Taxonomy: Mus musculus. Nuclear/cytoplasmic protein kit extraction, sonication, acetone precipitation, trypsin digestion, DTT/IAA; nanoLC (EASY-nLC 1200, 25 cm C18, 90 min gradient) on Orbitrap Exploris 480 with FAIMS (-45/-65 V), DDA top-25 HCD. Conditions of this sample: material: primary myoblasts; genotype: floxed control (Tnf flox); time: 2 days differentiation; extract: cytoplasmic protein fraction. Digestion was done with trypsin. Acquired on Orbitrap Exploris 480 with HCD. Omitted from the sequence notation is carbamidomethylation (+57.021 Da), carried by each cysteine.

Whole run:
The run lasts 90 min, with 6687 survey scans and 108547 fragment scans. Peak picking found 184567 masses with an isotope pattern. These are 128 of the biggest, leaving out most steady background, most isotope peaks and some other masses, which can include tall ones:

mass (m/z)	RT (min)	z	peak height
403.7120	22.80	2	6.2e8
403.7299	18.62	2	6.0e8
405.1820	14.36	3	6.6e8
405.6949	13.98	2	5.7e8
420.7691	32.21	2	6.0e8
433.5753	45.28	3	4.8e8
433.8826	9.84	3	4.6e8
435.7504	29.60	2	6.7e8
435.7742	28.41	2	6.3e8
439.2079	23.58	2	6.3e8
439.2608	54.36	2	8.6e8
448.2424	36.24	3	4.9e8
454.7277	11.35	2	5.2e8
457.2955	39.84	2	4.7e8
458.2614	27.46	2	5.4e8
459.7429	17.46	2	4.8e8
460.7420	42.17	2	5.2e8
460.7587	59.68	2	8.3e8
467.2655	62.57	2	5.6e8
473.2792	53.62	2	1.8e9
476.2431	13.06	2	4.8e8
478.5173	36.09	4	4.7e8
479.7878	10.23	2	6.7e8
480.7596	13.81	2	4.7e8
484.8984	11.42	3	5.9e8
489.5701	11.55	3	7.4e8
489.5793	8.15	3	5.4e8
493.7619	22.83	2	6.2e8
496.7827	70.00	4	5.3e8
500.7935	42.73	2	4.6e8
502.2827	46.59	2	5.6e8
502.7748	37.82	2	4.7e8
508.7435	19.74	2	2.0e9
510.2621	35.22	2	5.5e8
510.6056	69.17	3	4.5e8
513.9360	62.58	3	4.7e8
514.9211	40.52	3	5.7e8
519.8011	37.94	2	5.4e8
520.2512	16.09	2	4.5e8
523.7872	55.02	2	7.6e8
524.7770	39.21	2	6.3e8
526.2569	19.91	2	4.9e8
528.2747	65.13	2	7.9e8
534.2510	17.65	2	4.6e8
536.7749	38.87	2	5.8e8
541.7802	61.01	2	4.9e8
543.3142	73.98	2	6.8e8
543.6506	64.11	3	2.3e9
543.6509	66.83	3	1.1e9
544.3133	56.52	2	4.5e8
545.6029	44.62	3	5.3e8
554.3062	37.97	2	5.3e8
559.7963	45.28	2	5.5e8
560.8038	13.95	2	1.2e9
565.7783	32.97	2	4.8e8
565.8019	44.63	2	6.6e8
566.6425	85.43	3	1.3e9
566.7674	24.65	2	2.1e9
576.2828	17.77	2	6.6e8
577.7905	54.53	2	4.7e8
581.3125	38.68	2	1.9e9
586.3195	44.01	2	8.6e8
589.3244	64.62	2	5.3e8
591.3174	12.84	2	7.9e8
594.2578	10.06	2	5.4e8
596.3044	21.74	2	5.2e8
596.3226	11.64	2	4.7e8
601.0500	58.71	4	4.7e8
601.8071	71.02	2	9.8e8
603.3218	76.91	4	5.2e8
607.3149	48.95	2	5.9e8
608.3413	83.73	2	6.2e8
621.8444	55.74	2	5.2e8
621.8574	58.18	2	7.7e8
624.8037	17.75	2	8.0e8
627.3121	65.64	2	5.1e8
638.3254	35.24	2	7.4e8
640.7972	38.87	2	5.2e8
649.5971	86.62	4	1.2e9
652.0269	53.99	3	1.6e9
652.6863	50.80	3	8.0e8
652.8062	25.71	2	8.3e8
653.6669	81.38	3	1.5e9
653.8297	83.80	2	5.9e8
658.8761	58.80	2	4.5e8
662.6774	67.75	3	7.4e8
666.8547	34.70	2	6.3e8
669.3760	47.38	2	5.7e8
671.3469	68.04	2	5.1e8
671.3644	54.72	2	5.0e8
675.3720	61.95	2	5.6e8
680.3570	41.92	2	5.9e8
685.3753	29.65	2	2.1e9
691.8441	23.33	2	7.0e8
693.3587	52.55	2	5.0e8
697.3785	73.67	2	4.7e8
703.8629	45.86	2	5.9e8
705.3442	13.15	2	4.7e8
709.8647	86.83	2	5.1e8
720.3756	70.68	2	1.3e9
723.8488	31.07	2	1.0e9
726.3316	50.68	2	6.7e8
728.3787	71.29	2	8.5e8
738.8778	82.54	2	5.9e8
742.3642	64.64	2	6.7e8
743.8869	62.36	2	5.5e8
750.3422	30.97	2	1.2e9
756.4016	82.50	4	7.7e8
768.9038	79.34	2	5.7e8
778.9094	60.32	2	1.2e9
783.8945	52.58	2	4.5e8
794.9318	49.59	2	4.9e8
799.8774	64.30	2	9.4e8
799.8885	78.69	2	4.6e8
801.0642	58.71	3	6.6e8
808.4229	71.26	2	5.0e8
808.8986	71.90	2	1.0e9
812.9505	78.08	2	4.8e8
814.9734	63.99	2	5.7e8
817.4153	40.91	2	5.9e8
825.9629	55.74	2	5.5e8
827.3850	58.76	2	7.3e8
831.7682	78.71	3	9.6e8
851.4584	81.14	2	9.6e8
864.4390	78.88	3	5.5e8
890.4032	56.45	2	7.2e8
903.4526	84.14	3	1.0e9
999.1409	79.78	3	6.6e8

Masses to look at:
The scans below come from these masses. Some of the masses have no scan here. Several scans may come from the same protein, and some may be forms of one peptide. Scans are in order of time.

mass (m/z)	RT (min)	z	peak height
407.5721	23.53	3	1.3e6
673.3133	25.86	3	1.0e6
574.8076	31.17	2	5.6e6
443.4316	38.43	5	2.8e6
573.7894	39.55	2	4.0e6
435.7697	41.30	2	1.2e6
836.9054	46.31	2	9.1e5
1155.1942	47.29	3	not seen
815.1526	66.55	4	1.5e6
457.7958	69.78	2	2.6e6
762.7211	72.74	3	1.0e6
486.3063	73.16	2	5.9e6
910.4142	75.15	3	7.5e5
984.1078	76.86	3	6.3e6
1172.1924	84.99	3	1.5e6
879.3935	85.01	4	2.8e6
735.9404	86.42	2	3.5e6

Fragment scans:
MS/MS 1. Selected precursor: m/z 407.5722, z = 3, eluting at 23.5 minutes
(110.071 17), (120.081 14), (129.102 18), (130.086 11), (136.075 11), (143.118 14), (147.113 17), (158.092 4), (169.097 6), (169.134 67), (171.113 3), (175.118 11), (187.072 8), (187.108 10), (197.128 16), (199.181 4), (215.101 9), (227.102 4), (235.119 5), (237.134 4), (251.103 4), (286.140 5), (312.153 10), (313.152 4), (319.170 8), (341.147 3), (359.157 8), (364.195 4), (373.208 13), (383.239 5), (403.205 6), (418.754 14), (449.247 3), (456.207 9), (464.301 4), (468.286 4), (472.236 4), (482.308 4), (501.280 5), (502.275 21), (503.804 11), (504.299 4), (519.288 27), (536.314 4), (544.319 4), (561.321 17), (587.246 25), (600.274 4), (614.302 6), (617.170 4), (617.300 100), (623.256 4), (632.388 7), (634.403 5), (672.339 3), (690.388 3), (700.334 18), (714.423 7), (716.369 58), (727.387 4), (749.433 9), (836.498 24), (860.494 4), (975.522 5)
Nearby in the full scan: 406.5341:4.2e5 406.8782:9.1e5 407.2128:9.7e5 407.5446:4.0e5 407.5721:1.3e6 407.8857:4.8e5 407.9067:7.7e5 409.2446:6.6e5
Potential peptides:
* VN[Deamidated]AVPRPIPEK	99%
Interpreted peaks: y1+ at 147.113 | y3+ at 373.208 | y3++ at 187.108 | y7+ at 836.498 | y7++ at 418.754 | y8++ at 468.286 | y9++ at 503.804 | y10++ at 561.321 | b2+ at 215.101 | b3+ at 286.140 | y1-H2O+ at 129.102 | y1-NH3+ at 130.086

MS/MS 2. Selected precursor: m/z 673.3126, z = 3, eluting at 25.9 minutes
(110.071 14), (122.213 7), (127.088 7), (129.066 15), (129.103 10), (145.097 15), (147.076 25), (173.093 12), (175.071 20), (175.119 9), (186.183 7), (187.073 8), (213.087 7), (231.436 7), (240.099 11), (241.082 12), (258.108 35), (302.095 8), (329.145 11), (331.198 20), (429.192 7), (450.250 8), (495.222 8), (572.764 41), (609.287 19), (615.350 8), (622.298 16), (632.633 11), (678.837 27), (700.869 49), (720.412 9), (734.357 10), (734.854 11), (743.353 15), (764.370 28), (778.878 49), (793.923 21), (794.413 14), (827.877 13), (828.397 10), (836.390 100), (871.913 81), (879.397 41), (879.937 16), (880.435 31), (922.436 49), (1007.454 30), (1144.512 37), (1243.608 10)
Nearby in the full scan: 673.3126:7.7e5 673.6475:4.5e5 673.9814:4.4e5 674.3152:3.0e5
Potential peptides:
* SSTADAELVHQN[Deamidated]GQEFQR	99%
Interpreted peaks: y1+ at 175.119 | y3+ at 450.250 | y6+ at 764.370 | y7+ at 879.397 | y8+ at 1007.454 | y9+ at 1144.512 | y9++ at 572.764 | y10++ at 622.298 | y11++ at 678.837 | y12++ at 743.353 | y13++ at 778.878 | y14++ at 836.390 | y15++ at 871.913 | y16++ at 922.436 | b2+ at 175.071 | y8-H2O++ at 495.222 | y12-H2O++ at 734.357 | y12-NH3++ at 734.854 | y14-NH3++ at 827.877 | b3-H2O+ at 258.108 | b4-H2O+ at 329.145 | a2+ at 147.076 | int TA-CO at 145.097 | int TA at 173.093 | int AD at 187.073 | immonium H at 110.071

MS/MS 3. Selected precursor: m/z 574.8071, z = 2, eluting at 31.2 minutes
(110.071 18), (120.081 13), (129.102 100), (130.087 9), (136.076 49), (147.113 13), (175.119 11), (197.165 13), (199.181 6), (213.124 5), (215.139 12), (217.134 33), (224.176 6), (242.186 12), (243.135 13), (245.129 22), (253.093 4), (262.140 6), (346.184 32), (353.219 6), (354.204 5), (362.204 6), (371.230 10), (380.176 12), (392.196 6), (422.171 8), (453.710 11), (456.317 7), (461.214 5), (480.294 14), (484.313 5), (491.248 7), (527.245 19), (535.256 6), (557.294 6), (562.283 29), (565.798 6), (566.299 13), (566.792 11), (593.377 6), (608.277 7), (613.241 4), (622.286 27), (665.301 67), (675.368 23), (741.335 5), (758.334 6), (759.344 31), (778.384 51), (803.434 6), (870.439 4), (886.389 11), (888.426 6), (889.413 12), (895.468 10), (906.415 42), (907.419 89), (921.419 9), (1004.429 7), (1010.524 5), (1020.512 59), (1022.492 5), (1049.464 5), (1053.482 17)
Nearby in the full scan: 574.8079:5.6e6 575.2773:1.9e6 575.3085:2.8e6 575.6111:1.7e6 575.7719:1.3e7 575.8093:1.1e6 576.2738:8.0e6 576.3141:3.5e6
Potential peptides:
* KLEIGFN[Deamidated]GNR	99%
Interpreted peaks: y1+ at 175.119 | y3+ at 346.184 | y4+ at 461.214 | y5+ at 608.277 | y6+ at 665.301 | y7+ at 778.384 | y8+ at 907.419 | y9+ at 1020.512 | b2+ at 242.186 | b3+ at 371.230 | b4+ at 484.313 | b7+ at 803.434 | y8-H2O+ at 889.413 | b2-H2O+ at 224.176 | b3-H2O+ at 353.219 | b3-NH3+ at 354.204 | a4+ at 456.317 | precursor-H2O++ at 565.798 | precursor-NH3++ at 566.299 | immonium F at 120.081

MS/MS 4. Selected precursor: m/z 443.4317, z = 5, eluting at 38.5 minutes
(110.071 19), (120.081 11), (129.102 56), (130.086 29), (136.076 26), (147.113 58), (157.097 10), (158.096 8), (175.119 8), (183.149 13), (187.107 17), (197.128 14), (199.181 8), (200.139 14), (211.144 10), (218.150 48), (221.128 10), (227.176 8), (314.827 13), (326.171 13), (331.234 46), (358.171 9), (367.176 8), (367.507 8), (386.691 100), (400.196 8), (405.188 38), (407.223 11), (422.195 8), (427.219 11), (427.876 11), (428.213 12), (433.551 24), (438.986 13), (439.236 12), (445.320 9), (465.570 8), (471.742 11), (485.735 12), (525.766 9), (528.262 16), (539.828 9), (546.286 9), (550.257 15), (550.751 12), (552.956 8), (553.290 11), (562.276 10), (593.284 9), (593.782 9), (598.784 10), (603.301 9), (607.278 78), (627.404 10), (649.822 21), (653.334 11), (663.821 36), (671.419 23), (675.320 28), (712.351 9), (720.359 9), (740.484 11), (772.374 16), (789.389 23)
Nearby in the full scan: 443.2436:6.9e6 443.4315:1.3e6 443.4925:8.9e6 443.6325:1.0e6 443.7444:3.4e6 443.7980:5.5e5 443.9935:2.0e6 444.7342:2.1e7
Potential peptides:
* LPSVHPHHSMLYPLSHGFR as its M+1 isotope	40%
Interpreted peaks: y1+ at 175.119 | y5+ at 603.301 | y7++ at 407.223 | y8+++ at 326.171 | b2+ at 211.144 | b10++ at 562.276 | a2+ at 183.149 | immonium H at 110.071 | immonium F at 120.081 | immonium Y at 136.076

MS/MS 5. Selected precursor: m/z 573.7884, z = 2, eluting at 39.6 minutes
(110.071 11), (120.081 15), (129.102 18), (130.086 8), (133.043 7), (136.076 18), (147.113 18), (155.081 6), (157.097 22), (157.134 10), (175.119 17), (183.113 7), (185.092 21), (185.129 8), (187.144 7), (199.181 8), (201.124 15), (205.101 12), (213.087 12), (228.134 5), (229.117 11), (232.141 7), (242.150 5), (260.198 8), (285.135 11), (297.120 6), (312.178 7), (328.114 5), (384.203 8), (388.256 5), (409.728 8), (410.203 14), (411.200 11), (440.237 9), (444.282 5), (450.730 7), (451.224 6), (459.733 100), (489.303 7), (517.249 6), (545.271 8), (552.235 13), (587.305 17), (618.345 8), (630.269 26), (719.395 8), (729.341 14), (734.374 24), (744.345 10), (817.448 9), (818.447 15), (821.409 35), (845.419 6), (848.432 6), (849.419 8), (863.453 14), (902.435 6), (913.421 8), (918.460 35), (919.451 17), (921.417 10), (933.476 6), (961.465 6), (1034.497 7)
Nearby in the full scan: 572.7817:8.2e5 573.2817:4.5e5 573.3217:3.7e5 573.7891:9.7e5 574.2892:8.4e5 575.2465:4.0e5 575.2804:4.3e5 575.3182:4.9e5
Potential peptides:
* LDPSFFQHR	99%
Interpreted peaks: y1+ at 175.119 | y2+ at 312.178 | y3+ at 440.237 | y4+ at 587.305 | y5+ at 734.374 | y6+ at 821.409 | y6++ at 411.200 | y7+ at 918.460 | y7++ at 459.733 | y8++ at 517.249 | b2+ at 229.117 | y7-H2O++ at 450.730 | y7-NH3++ at 451.224 | a2+ at 201.124 | int PS-CO at 157.097 | int PS at 185.092 | int DP at 213.087 | int PSFFQH at 744.345 | immonium H at 110.071 | immonium F at 120.081

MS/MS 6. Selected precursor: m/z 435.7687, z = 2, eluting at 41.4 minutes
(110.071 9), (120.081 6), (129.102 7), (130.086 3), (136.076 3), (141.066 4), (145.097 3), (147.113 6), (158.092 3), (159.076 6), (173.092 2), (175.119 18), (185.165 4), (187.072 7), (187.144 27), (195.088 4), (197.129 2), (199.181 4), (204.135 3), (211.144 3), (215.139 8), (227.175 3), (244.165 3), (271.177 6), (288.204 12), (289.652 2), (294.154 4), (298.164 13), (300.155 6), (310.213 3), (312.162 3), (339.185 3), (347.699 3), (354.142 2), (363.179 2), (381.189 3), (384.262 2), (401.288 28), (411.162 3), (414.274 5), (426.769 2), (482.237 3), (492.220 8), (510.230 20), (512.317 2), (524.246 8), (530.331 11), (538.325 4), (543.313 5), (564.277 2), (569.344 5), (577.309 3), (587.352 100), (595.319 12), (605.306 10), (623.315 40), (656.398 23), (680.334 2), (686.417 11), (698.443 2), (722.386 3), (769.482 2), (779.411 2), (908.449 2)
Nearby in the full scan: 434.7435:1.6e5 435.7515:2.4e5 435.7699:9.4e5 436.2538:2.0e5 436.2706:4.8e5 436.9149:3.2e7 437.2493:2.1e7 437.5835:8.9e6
Potential peptides:
* TLLEGPLK	99%
Interpreted peaks: y1+ at 147.113 | y4+ at 414.274 | y5+ at 543.313 | y6+ at 656.398 | y7+ at 769.482 | b2+ at 215.139 | y1-H2O+ at 129.102 | y1-NH3+ at 130.086 | b2-H2O+ at 197.129 | b3-H2O+ at 310.213 | a2+ at 187.144

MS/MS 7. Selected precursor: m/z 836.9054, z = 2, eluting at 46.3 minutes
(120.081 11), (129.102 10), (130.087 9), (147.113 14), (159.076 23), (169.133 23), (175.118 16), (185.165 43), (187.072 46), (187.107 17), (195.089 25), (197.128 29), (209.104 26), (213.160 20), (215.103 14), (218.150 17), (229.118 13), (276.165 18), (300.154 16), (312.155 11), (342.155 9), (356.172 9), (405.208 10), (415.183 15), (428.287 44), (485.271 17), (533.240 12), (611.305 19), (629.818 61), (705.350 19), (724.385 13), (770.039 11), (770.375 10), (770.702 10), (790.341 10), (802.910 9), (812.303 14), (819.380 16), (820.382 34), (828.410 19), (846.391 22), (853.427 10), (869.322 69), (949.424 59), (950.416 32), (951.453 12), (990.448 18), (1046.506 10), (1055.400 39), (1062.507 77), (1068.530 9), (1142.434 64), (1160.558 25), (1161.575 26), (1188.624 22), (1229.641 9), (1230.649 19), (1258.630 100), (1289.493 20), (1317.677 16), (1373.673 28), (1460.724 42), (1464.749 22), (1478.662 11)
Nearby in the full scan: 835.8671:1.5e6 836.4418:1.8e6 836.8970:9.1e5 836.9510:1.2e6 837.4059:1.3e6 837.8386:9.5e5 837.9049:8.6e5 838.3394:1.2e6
Potential peptides:
* GELDPVLEDNSVETR	99%
Interpreted peaks: y1+ at 175.118 | y2+ at 276.165 | y3+ at 405.208 | y6+ at 705.350 | y7+ at 820.382 | y8+ at 949.424 | y9+ at 1062.507 | y10+ at 1161.575 | y11+ at 1258.630 | y11++ at 629.818 | y12+ at 1373.673 | b2+ at 187.072 | b3+ at 300.154 | b4+ at 415.183 | b6+ at 611.305 | b7+ at 724.385 | b8+ at 853.427 | a2+ at 159.076 | int DPV at 312.155

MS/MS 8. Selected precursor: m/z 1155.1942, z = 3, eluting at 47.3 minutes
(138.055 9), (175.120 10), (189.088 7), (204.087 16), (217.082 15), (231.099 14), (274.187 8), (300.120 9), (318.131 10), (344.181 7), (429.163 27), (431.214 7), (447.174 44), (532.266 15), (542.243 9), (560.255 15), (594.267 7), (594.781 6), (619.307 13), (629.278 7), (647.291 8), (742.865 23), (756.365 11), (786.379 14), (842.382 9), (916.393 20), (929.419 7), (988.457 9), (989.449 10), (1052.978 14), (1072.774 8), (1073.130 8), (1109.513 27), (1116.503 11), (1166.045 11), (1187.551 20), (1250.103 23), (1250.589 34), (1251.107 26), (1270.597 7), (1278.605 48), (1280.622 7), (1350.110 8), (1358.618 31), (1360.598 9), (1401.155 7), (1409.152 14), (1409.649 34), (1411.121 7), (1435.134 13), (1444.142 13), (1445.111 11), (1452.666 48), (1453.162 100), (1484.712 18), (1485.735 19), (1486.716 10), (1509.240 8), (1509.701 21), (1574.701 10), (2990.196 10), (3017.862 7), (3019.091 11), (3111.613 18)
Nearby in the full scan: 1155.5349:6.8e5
Potential peptides:
* SETEISTCGPALNQSTESSPSIATVCHSEEVR	99%
Interpreted peaks: y1+ at 175.120 | y2+ at 274.187 | y4+ at 532.266 | y5+ at 619.307 | y6+ at 756.365 | y7+ at 916.393 | y9+ at 1116.503 | y10+ at 1187.551 | y10++ at 594.267 | y13+ at 1484.712 | y13++ at 742.865 | y14++ at 786.379 | y18++ at 988.457 | y20++ at 1109.513 | y21++ at 1166.045 | y23++ at 1250.103 | y24++ at 1278.605 | y25++ at 1358.618 | y26++ at 1409.152 | y27++ at 1452.666 | b2+ at 217.082 | b3+ at 318.131 | b4+ at 447.174 | b5+ at 560.255 | b6+ at 647.291 | b13+ at 1360.598 | y25-NH3++ at 1350.110 | y27-NH3++ at 1444.142 | b3-H2O+ at 300.120 | b4-H2O+ at 429.163 | b5-H2O+ at 542.243 | b6-H2O+ at 629.278 | a2+ at 189.088 | int ET at 231.099 | int TEI at 344.181 | int TEIS at 431.214 | y26++ M+1 at 1409.649 | y27++ M+1 at 1453.162

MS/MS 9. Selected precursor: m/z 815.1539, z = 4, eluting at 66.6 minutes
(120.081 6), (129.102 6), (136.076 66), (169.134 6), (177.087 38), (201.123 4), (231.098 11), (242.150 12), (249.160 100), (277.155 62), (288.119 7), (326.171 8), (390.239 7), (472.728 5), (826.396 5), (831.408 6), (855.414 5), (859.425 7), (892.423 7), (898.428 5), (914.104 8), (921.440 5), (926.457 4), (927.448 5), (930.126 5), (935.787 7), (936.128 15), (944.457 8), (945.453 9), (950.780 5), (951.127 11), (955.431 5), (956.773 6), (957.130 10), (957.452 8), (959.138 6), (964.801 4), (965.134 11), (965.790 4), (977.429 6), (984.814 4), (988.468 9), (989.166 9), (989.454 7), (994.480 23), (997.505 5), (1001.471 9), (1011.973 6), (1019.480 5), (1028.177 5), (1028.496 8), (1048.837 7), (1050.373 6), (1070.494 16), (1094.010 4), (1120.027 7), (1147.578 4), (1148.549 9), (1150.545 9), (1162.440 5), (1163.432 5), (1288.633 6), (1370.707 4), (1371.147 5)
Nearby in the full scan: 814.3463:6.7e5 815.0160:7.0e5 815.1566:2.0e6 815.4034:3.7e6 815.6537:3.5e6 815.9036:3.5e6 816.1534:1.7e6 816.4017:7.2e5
Potential peptides:
* LYLQMWEHYAAGNKPDHMIKPVEVTESA	90%
Interpreted peaks: y2+ at 177.087 | y8+ at 831.408 | y19++ at 997.505 | y24+++ at 914.104 | y26+++ at 994.480 | y27+++ at 1048.837 | b2+ at 277.155 | b3+ at 390.239 | b25+++ at 984.814 | y3-H2O+ at 288.119 | a2+ at 249.160 | int VT at 201.123 | int TE at 231.098 | int LQ at 242.150 | int PVE at 326.171 | immonium Y at 136.076

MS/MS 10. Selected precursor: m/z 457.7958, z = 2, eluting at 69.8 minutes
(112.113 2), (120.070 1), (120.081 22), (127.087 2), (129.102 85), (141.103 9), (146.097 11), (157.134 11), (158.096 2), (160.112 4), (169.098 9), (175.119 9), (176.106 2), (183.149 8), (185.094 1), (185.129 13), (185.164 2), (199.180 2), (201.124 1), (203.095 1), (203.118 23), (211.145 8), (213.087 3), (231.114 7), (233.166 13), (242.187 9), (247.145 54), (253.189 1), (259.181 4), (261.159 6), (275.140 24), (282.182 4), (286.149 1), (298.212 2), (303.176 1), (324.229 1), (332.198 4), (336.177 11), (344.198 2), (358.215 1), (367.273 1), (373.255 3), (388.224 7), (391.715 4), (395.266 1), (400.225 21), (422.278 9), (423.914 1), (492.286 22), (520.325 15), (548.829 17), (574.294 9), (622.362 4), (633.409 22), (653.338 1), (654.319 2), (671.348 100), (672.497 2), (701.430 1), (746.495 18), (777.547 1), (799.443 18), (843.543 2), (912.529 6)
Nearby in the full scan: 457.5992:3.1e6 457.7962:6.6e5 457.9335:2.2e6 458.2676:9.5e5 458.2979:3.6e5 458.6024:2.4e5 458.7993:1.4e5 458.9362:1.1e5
Potential peptides:
* APLLFVVR	99%
Interpreted peaks: y1+ at 175.119 | y3+ at 373.255 | y4+ at 520.325 | y5+ at 633.409 | y6+ at 746.495 | y7+ at 843.543 | y7++ at 422.278 | b2+ at 169.098 | b3+ at 282.182 | b4+ at 395.266 | a2+ at 141.103 | a4+ at 367.273 | immonium F at 120.081

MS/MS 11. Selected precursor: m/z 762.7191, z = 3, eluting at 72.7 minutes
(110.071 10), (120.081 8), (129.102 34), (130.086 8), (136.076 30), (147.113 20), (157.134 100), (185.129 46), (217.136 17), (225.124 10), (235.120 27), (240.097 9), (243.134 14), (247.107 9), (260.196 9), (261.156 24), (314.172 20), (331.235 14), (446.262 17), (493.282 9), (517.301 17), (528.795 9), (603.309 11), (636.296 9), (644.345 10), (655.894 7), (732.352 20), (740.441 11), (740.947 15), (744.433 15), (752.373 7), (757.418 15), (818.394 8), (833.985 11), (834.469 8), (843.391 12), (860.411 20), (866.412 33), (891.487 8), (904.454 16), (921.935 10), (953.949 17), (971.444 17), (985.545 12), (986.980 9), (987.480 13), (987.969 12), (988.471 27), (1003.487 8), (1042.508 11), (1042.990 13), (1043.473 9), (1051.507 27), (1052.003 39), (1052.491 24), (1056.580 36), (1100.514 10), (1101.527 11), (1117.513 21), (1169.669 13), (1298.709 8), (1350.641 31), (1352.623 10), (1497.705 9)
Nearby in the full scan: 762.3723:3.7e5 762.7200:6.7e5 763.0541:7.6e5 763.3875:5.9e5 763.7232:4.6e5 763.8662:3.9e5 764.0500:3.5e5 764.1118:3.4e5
Potential peptides:
* AIELQPHFPDAYCNLAN[Deamidated]ALK	90%
Interpreted peaks: y1+ at 147.113 | y2+ at 260.196 | y3+ at 331.235 | y4+ at 446.262 | y5+ at 517.301 | y7+ at 744.433 | y8+ at 904.454 | y12+ at 1350.641 | y13+ at 1497.705 | y15++ at 866.412 | y17++ at 986.980 | y18++ at 1051.507 | b2+ at 185.129 | b3+ at 314.172 | y1-H2O+ at 129.102 | y1-NH3+ at 130.086 | y16-NH3++ at 921.935 | y18-H2O++ at 1042.508 | y18-NH3++ at 1042.990 | a2+ at 157.134 | int IE-H2O at 225.124 | int PH at 235.120 | int IE at 243.134 | immonium H at 110.071 | immonium F at 120.081 | immonium Y at 136.076 | y17++ M+1 at 987.480 | y18++ M+1 at 1052.003

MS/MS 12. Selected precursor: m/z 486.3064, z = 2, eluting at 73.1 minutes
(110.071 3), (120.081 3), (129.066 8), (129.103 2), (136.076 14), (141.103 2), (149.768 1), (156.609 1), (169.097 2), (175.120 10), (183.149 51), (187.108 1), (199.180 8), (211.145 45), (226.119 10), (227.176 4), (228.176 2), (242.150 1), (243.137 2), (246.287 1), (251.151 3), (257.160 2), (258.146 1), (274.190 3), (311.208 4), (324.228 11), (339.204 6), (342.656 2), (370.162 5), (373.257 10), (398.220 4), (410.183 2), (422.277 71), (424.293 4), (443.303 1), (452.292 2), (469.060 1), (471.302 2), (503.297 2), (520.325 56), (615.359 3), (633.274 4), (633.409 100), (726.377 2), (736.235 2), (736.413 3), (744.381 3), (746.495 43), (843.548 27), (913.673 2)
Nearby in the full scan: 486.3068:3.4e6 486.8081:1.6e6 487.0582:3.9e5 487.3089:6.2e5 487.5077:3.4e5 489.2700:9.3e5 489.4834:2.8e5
Against scan 10, the neutral mass is about 57.02 Da heavier. Recurring here: that scan's y1+, y3+, y4+, y5+, y6+, y7+ and y7++. Shifted by that mass: that scan's b2+ to 226.119 (b3+ here), b3+ to 339.204 (b4+ here), b4+ to 452.292 (b5+ here).
Potential peptides:
* GAPLLFVVR	99%
Interpreted peaks: y1+ at 175.120 | y2+ at 274.190 | y3+ at 373.257 | y4+ at 520.325 | y5+ at 633.409 | y6+ at 746.495 | y7+ at 843.548 | y7++ at 422.277 | b2+ at 129.066 | b3+ at 226.119 | b4+ at 339.204 | b5+ at 452.292 | y2-NH3+ at 257.160 | y4-NH3+ at 503.297 | a4+ at 311.208 | a5+ at 424.293 | int AP-CO at 141.103 | int AP at 169.097 | int PL-CO at 183.149 | int LL-CO at 199.180 | int PL at 211.145 | int LL at 227.176 | int PLL at 324.228 | int PLLF at 471.302 | immonium F at 120.081

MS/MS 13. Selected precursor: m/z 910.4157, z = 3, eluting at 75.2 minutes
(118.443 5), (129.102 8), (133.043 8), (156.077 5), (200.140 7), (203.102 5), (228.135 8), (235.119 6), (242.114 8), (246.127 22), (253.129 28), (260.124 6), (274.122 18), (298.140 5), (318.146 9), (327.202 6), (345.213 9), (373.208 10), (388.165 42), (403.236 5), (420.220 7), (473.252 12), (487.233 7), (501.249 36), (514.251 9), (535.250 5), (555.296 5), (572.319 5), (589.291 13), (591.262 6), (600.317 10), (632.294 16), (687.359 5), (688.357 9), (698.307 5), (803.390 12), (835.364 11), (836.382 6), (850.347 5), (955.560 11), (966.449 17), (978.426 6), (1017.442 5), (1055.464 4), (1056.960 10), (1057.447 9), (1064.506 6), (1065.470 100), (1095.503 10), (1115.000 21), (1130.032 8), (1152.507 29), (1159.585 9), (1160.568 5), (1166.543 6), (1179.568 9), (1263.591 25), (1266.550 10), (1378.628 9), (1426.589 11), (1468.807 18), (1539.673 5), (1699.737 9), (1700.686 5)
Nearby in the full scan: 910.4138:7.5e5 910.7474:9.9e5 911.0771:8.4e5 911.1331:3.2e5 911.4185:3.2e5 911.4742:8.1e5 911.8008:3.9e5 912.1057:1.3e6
Potential peptides:
* CLNIVPGYICLCNPGYHYDASSR	99%
Interpreted peaks: y4+ at 420.220 | y5+ at 535.250 | y6+ at 698.307 | y7+ at 835.364 | y9+ at 1055.464 | y10+ at 1152.507 | y11+ at 1266.550 | y12+ at 1426.589 | y13+ at 1539.673 | y14++ at 850.347 | y18++ at 1065.470 | y19++ at 1115.000 | b2+ at 274.122 | b3+ at 388.165 | b4+ at 501.249 | b5+ at 600.317 | y18-NH3++ at 1056.960 | a1+ at 133.043 | a2+ at 246.127 | a4+ at 473.252 | a5+ at 572.319 | int LN-CO at 200.140 | int LN at 228.135 | int PGY at 318.146 | int NIV at 327.202 | int PGYIC at 591.262
Likely interfering peptide: YKPAPLATLPSTLDPAEYDVSPETR, charge 3, m/z 911.14; its peaks: y5+ at 589.291 | y7+ at 803.390 | b9+ at 955.560 | y8+ at 966.449 | y11+ at 1263.591 | b14+ at 1468.807

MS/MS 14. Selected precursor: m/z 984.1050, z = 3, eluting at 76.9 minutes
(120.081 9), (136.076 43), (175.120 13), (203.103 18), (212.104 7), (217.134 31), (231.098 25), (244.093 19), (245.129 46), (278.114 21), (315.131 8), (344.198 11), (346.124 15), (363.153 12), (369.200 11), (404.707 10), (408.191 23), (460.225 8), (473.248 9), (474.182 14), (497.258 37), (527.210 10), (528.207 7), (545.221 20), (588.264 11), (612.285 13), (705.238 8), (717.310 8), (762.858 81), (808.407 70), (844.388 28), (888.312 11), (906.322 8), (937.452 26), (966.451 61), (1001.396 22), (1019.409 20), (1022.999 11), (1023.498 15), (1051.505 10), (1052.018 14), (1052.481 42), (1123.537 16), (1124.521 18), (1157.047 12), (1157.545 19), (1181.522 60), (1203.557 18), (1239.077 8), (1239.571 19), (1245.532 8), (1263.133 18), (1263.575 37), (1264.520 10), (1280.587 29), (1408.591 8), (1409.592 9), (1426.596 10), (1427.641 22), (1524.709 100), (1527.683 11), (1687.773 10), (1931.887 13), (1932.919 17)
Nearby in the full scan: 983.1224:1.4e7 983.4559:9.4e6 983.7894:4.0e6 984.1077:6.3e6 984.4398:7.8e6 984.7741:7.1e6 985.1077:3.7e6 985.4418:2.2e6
Potential peptides:
* TEDQACGGSLPFYPFVEDEPVDQGHR	99%
Interpreted peaks: y1+ at 175.120 | y3+ at 369.200 | y4+ at 497.258 | y5+ at 612.285 | y7+ at 808.407 | y7++ at 404.707 | y8+ at 937.452 | y9+ at 1052.481 | y10+ at 1181.522 | y11+ at 1280.587 | y12+ at 1427.641 | y13+ at 1524.709 | y13++ at 762.858 | y14+ at 1687.773 | y14++ at 844.388 | y16+ at 1931.887 | y16++ at 966.451 | y17++ at 1022.999 | y20++ at 1123.537 | y21++ at 1203.557 | y22++ at 1239.077 | b2+ at 231.098 | b3+ at 346.124 | b4+ at 474.182 | b5+ at 545.221 | b9+ at 906.322 | b10+ at 1019.409 | b13+ at 1426.596 | y8-H2O++ at 460.225 | y11-NH3+ at 1263.575 | b5-H2O+ at 527.210 | b9-H2O+ at 888.312 | b10-H2O+ at 1001.396 | b12-H2O+ at 1245.532 | b13-H2O+ at 1408.591 | a2+ at 203.103 | int PF-CO at 217.134 | int DQ at 244.093 | int PF at 245.129 | int DQA at 315.131 | int PFV at 344.198 | int PFY at 408.191 | int PFVED at 588.264 | int PFVEDE at 717.310 | immonium F at 120.081 | immonium Y at 136.076 | y17++ M+1 at 1023.498 | y22++ M+1 at 1239.571 | b13-H2O+ M+1 at 1409.592

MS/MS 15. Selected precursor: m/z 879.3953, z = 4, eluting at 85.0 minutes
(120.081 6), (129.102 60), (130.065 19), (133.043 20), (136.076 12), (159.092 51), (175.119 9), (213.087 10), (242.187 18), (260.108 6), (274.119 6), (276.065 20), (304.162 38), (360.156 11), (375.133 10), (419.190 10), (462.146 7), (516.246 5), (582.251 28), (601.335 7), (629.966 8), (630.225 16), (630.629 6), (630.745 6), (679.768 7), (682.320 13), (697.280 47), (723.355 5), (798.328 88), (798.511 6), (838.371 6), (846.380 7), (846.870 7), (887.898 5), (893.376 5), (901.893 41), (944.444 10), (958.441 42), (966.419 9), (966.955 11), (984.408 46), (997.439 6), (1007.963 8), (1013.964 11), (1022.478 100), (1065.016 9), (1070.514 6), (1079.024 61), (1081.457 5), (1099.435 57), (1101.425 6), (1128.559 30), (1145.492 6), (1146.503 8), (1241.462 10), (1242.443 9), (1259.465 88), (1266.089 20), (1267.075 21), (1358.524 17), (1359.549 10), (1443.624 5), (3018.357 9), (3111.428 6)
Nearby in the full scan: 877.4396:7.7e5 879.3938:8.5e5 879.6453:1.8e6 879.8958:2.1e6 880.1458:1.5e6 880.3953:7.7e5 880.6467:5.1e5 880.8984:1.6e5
Potential peptides:
* LKPDFPDAYCNLAHCLQIVCDWTDYDER	98%
Interpreted peaks: y1+ at 175.119 | y2+ at 304.162 | y3+ at 419.190 | y4+ at 582.251 | y5+ at 697.280 | y6+ at 798.328 | y7+ at 984.408 | y8+ at 1099.435 | y9+ at 1259.465 | y10+ at 1358.524 | y10++ at 679.768 | b2+ at 242.187 | b5+ at 601.335 | b15++ at 901.893 | b16++ at 958.441 | b17++ at 1022.478 | b18++ at 1079.024 | b19++ at 1128.559 | b21++ at 1266.089 | y9-H2O+ at 1241.462 | y9-NH3+ at 1242.443 | y18-H2O++ at 1145.492 | b17-NH3++ at 1013.964 | b18-NH3++ at 1070.514 | int PD at 213.087 | int VC at 260.108 | int CD at 276.065 | int PDF at 360.156 | int VCD at 375.133 | int CDW at 462.146 | immonium F at 120.081 | immonium C(cam) at 133.043 | immonium Y at 136.076 | immonium W at 159.092

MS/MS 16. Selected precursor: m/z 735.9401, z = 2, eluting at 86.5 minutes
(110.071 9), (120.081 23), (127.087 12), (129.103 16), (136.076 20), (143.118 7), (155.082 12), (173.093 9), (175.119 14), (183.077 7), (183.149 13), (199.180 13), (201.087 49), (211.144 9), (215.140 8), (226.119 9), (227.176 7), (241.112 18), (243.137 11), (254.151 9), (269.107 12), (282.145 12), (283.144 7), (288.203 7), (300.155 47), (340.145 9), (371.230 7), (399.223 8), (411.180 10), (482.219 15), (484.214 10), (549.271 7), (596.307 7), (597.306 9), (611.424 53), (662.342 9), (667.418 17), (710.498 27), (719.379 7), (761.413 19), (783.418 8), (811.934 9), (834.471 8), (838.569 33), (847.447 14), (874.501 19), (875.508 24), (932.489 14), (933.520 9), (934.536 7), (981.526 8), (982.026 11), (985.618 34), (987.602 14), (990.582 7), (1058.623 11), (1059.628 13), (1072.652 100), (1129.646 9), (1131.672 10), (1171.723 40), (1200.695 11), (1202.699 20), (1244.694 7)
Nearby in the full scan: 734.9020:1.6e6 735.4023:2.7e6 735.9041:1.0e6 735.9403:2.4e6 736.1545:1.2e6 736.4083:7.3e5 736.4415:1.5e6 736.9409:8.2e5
Potential peptides:
* EAVVSFQVPLILR	99%
Interpreted peaks: y1+ at 175.119 | y2+ at 288.203 | y5+ at 611.424 | y6+ at 710.498 | y8+ at 985.618 | y9+ at 1072.652 | y10+ at 1171.723 | b2+ at 201.087 | b3+ at 300.155 | b4+ at 399.223 | b2-H2O+ at 183.077 | b3-H2O+ at 282.145 | a2+ at 173.093 | a4+ at 371.230 | int PL-CO at 183.149 | int LI-CO at 199.180 | int PL at 211.144 | int LI at 227.176 | immonium F at 120.081

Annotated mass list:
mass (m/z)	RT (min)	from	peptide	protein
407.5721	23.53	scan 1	VN[Deamidated]AVPRPIPEK	Tm9sf3
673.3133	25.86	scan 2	SSTADAELVHQN[Deamidated]GQEFQR	Pja2
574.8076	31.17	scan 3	KLEIGFN[Deamidated]GNR	Tm9sf3
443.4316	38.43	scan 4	LPSVHPHHSMLYPLSHGFR as its M+1 isotope (only a guess)	Ogt, if the peptide is right
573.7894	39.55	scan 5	LDPSFFQHR	Tm9sf3
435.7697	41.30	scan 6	TLLEGPLK	Ltbp2
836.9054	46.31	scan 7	GELDPVLEDNSVETR	Ltbp2
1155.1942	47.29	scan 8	SETEISTCGPALNQSTESSPSIATVCHSEEVR	Pja2
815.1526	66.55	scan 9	LYLQMWEHYAAGNKPDHMIKPVEVTESA	Ogt
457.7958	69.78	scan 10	APLLFVVR	Sidt2
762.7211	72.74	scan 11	AIELQPHFPDAYCNLAN[Deamidated]ALK	Ogt
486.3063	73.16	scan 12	GAPLLFVVR	Sidt2
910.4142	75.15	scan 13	CLNIVPGYICLCNPGYHYDASSR	a variant or close relative of Ltbp2
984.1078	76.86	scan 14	TEDQACGGSLPFYPFVEDEPVDQGHR	Sidt2
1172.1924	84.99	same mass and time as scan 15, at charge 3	LKPDFPDAYCNLAHCLQIVCDWTDYDER	Ogt
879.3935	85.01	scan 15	LKPDFPDAYCNLAHCLQIVCDWTDYDER	Ogt
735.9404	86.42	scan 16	EAVVSFQVPLILR	Sidt2

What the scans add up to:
- Scans 1, 3 and 5: 3 peptides of Transmembrane 9 superfamily member 3 (Tm9sf3, Q9ET30). These scans cover residues 158-167, 210-218 and 428-438 of its 587 residues.
- Scans 2 and 8: 2 peptides of E3 ubiquitin-protein ligase Praja-2 (Pja2, Q80U04). These scans cover residues 98-129 and 240-257 of its 707 residues.
- Scans 6, 7 and 13: 3 peptides of Latent-transforming growth factor beta-binding protein 2 (Ltbp2, O08999) or of its close relatives.
- Scans 9, 11 and 15: 3 peptides of UDP-N-acetylglucosamine--peptide N-acetylglucosaminyltransferase 110 kDa subunit (Ogt, Q8CGY8). These scans cover residues 285-304, 458-485 and 1019-1046 of its 1046 residues. Scan 4 may belong here too.
- Scans 10, 12, 14 and 16: 4 peptides of SID1 transmembrane family member 2 (Sidt2, Q8CIF6). These scans cover residues 77-85, 88-100 and 251-276 of its 832 residues.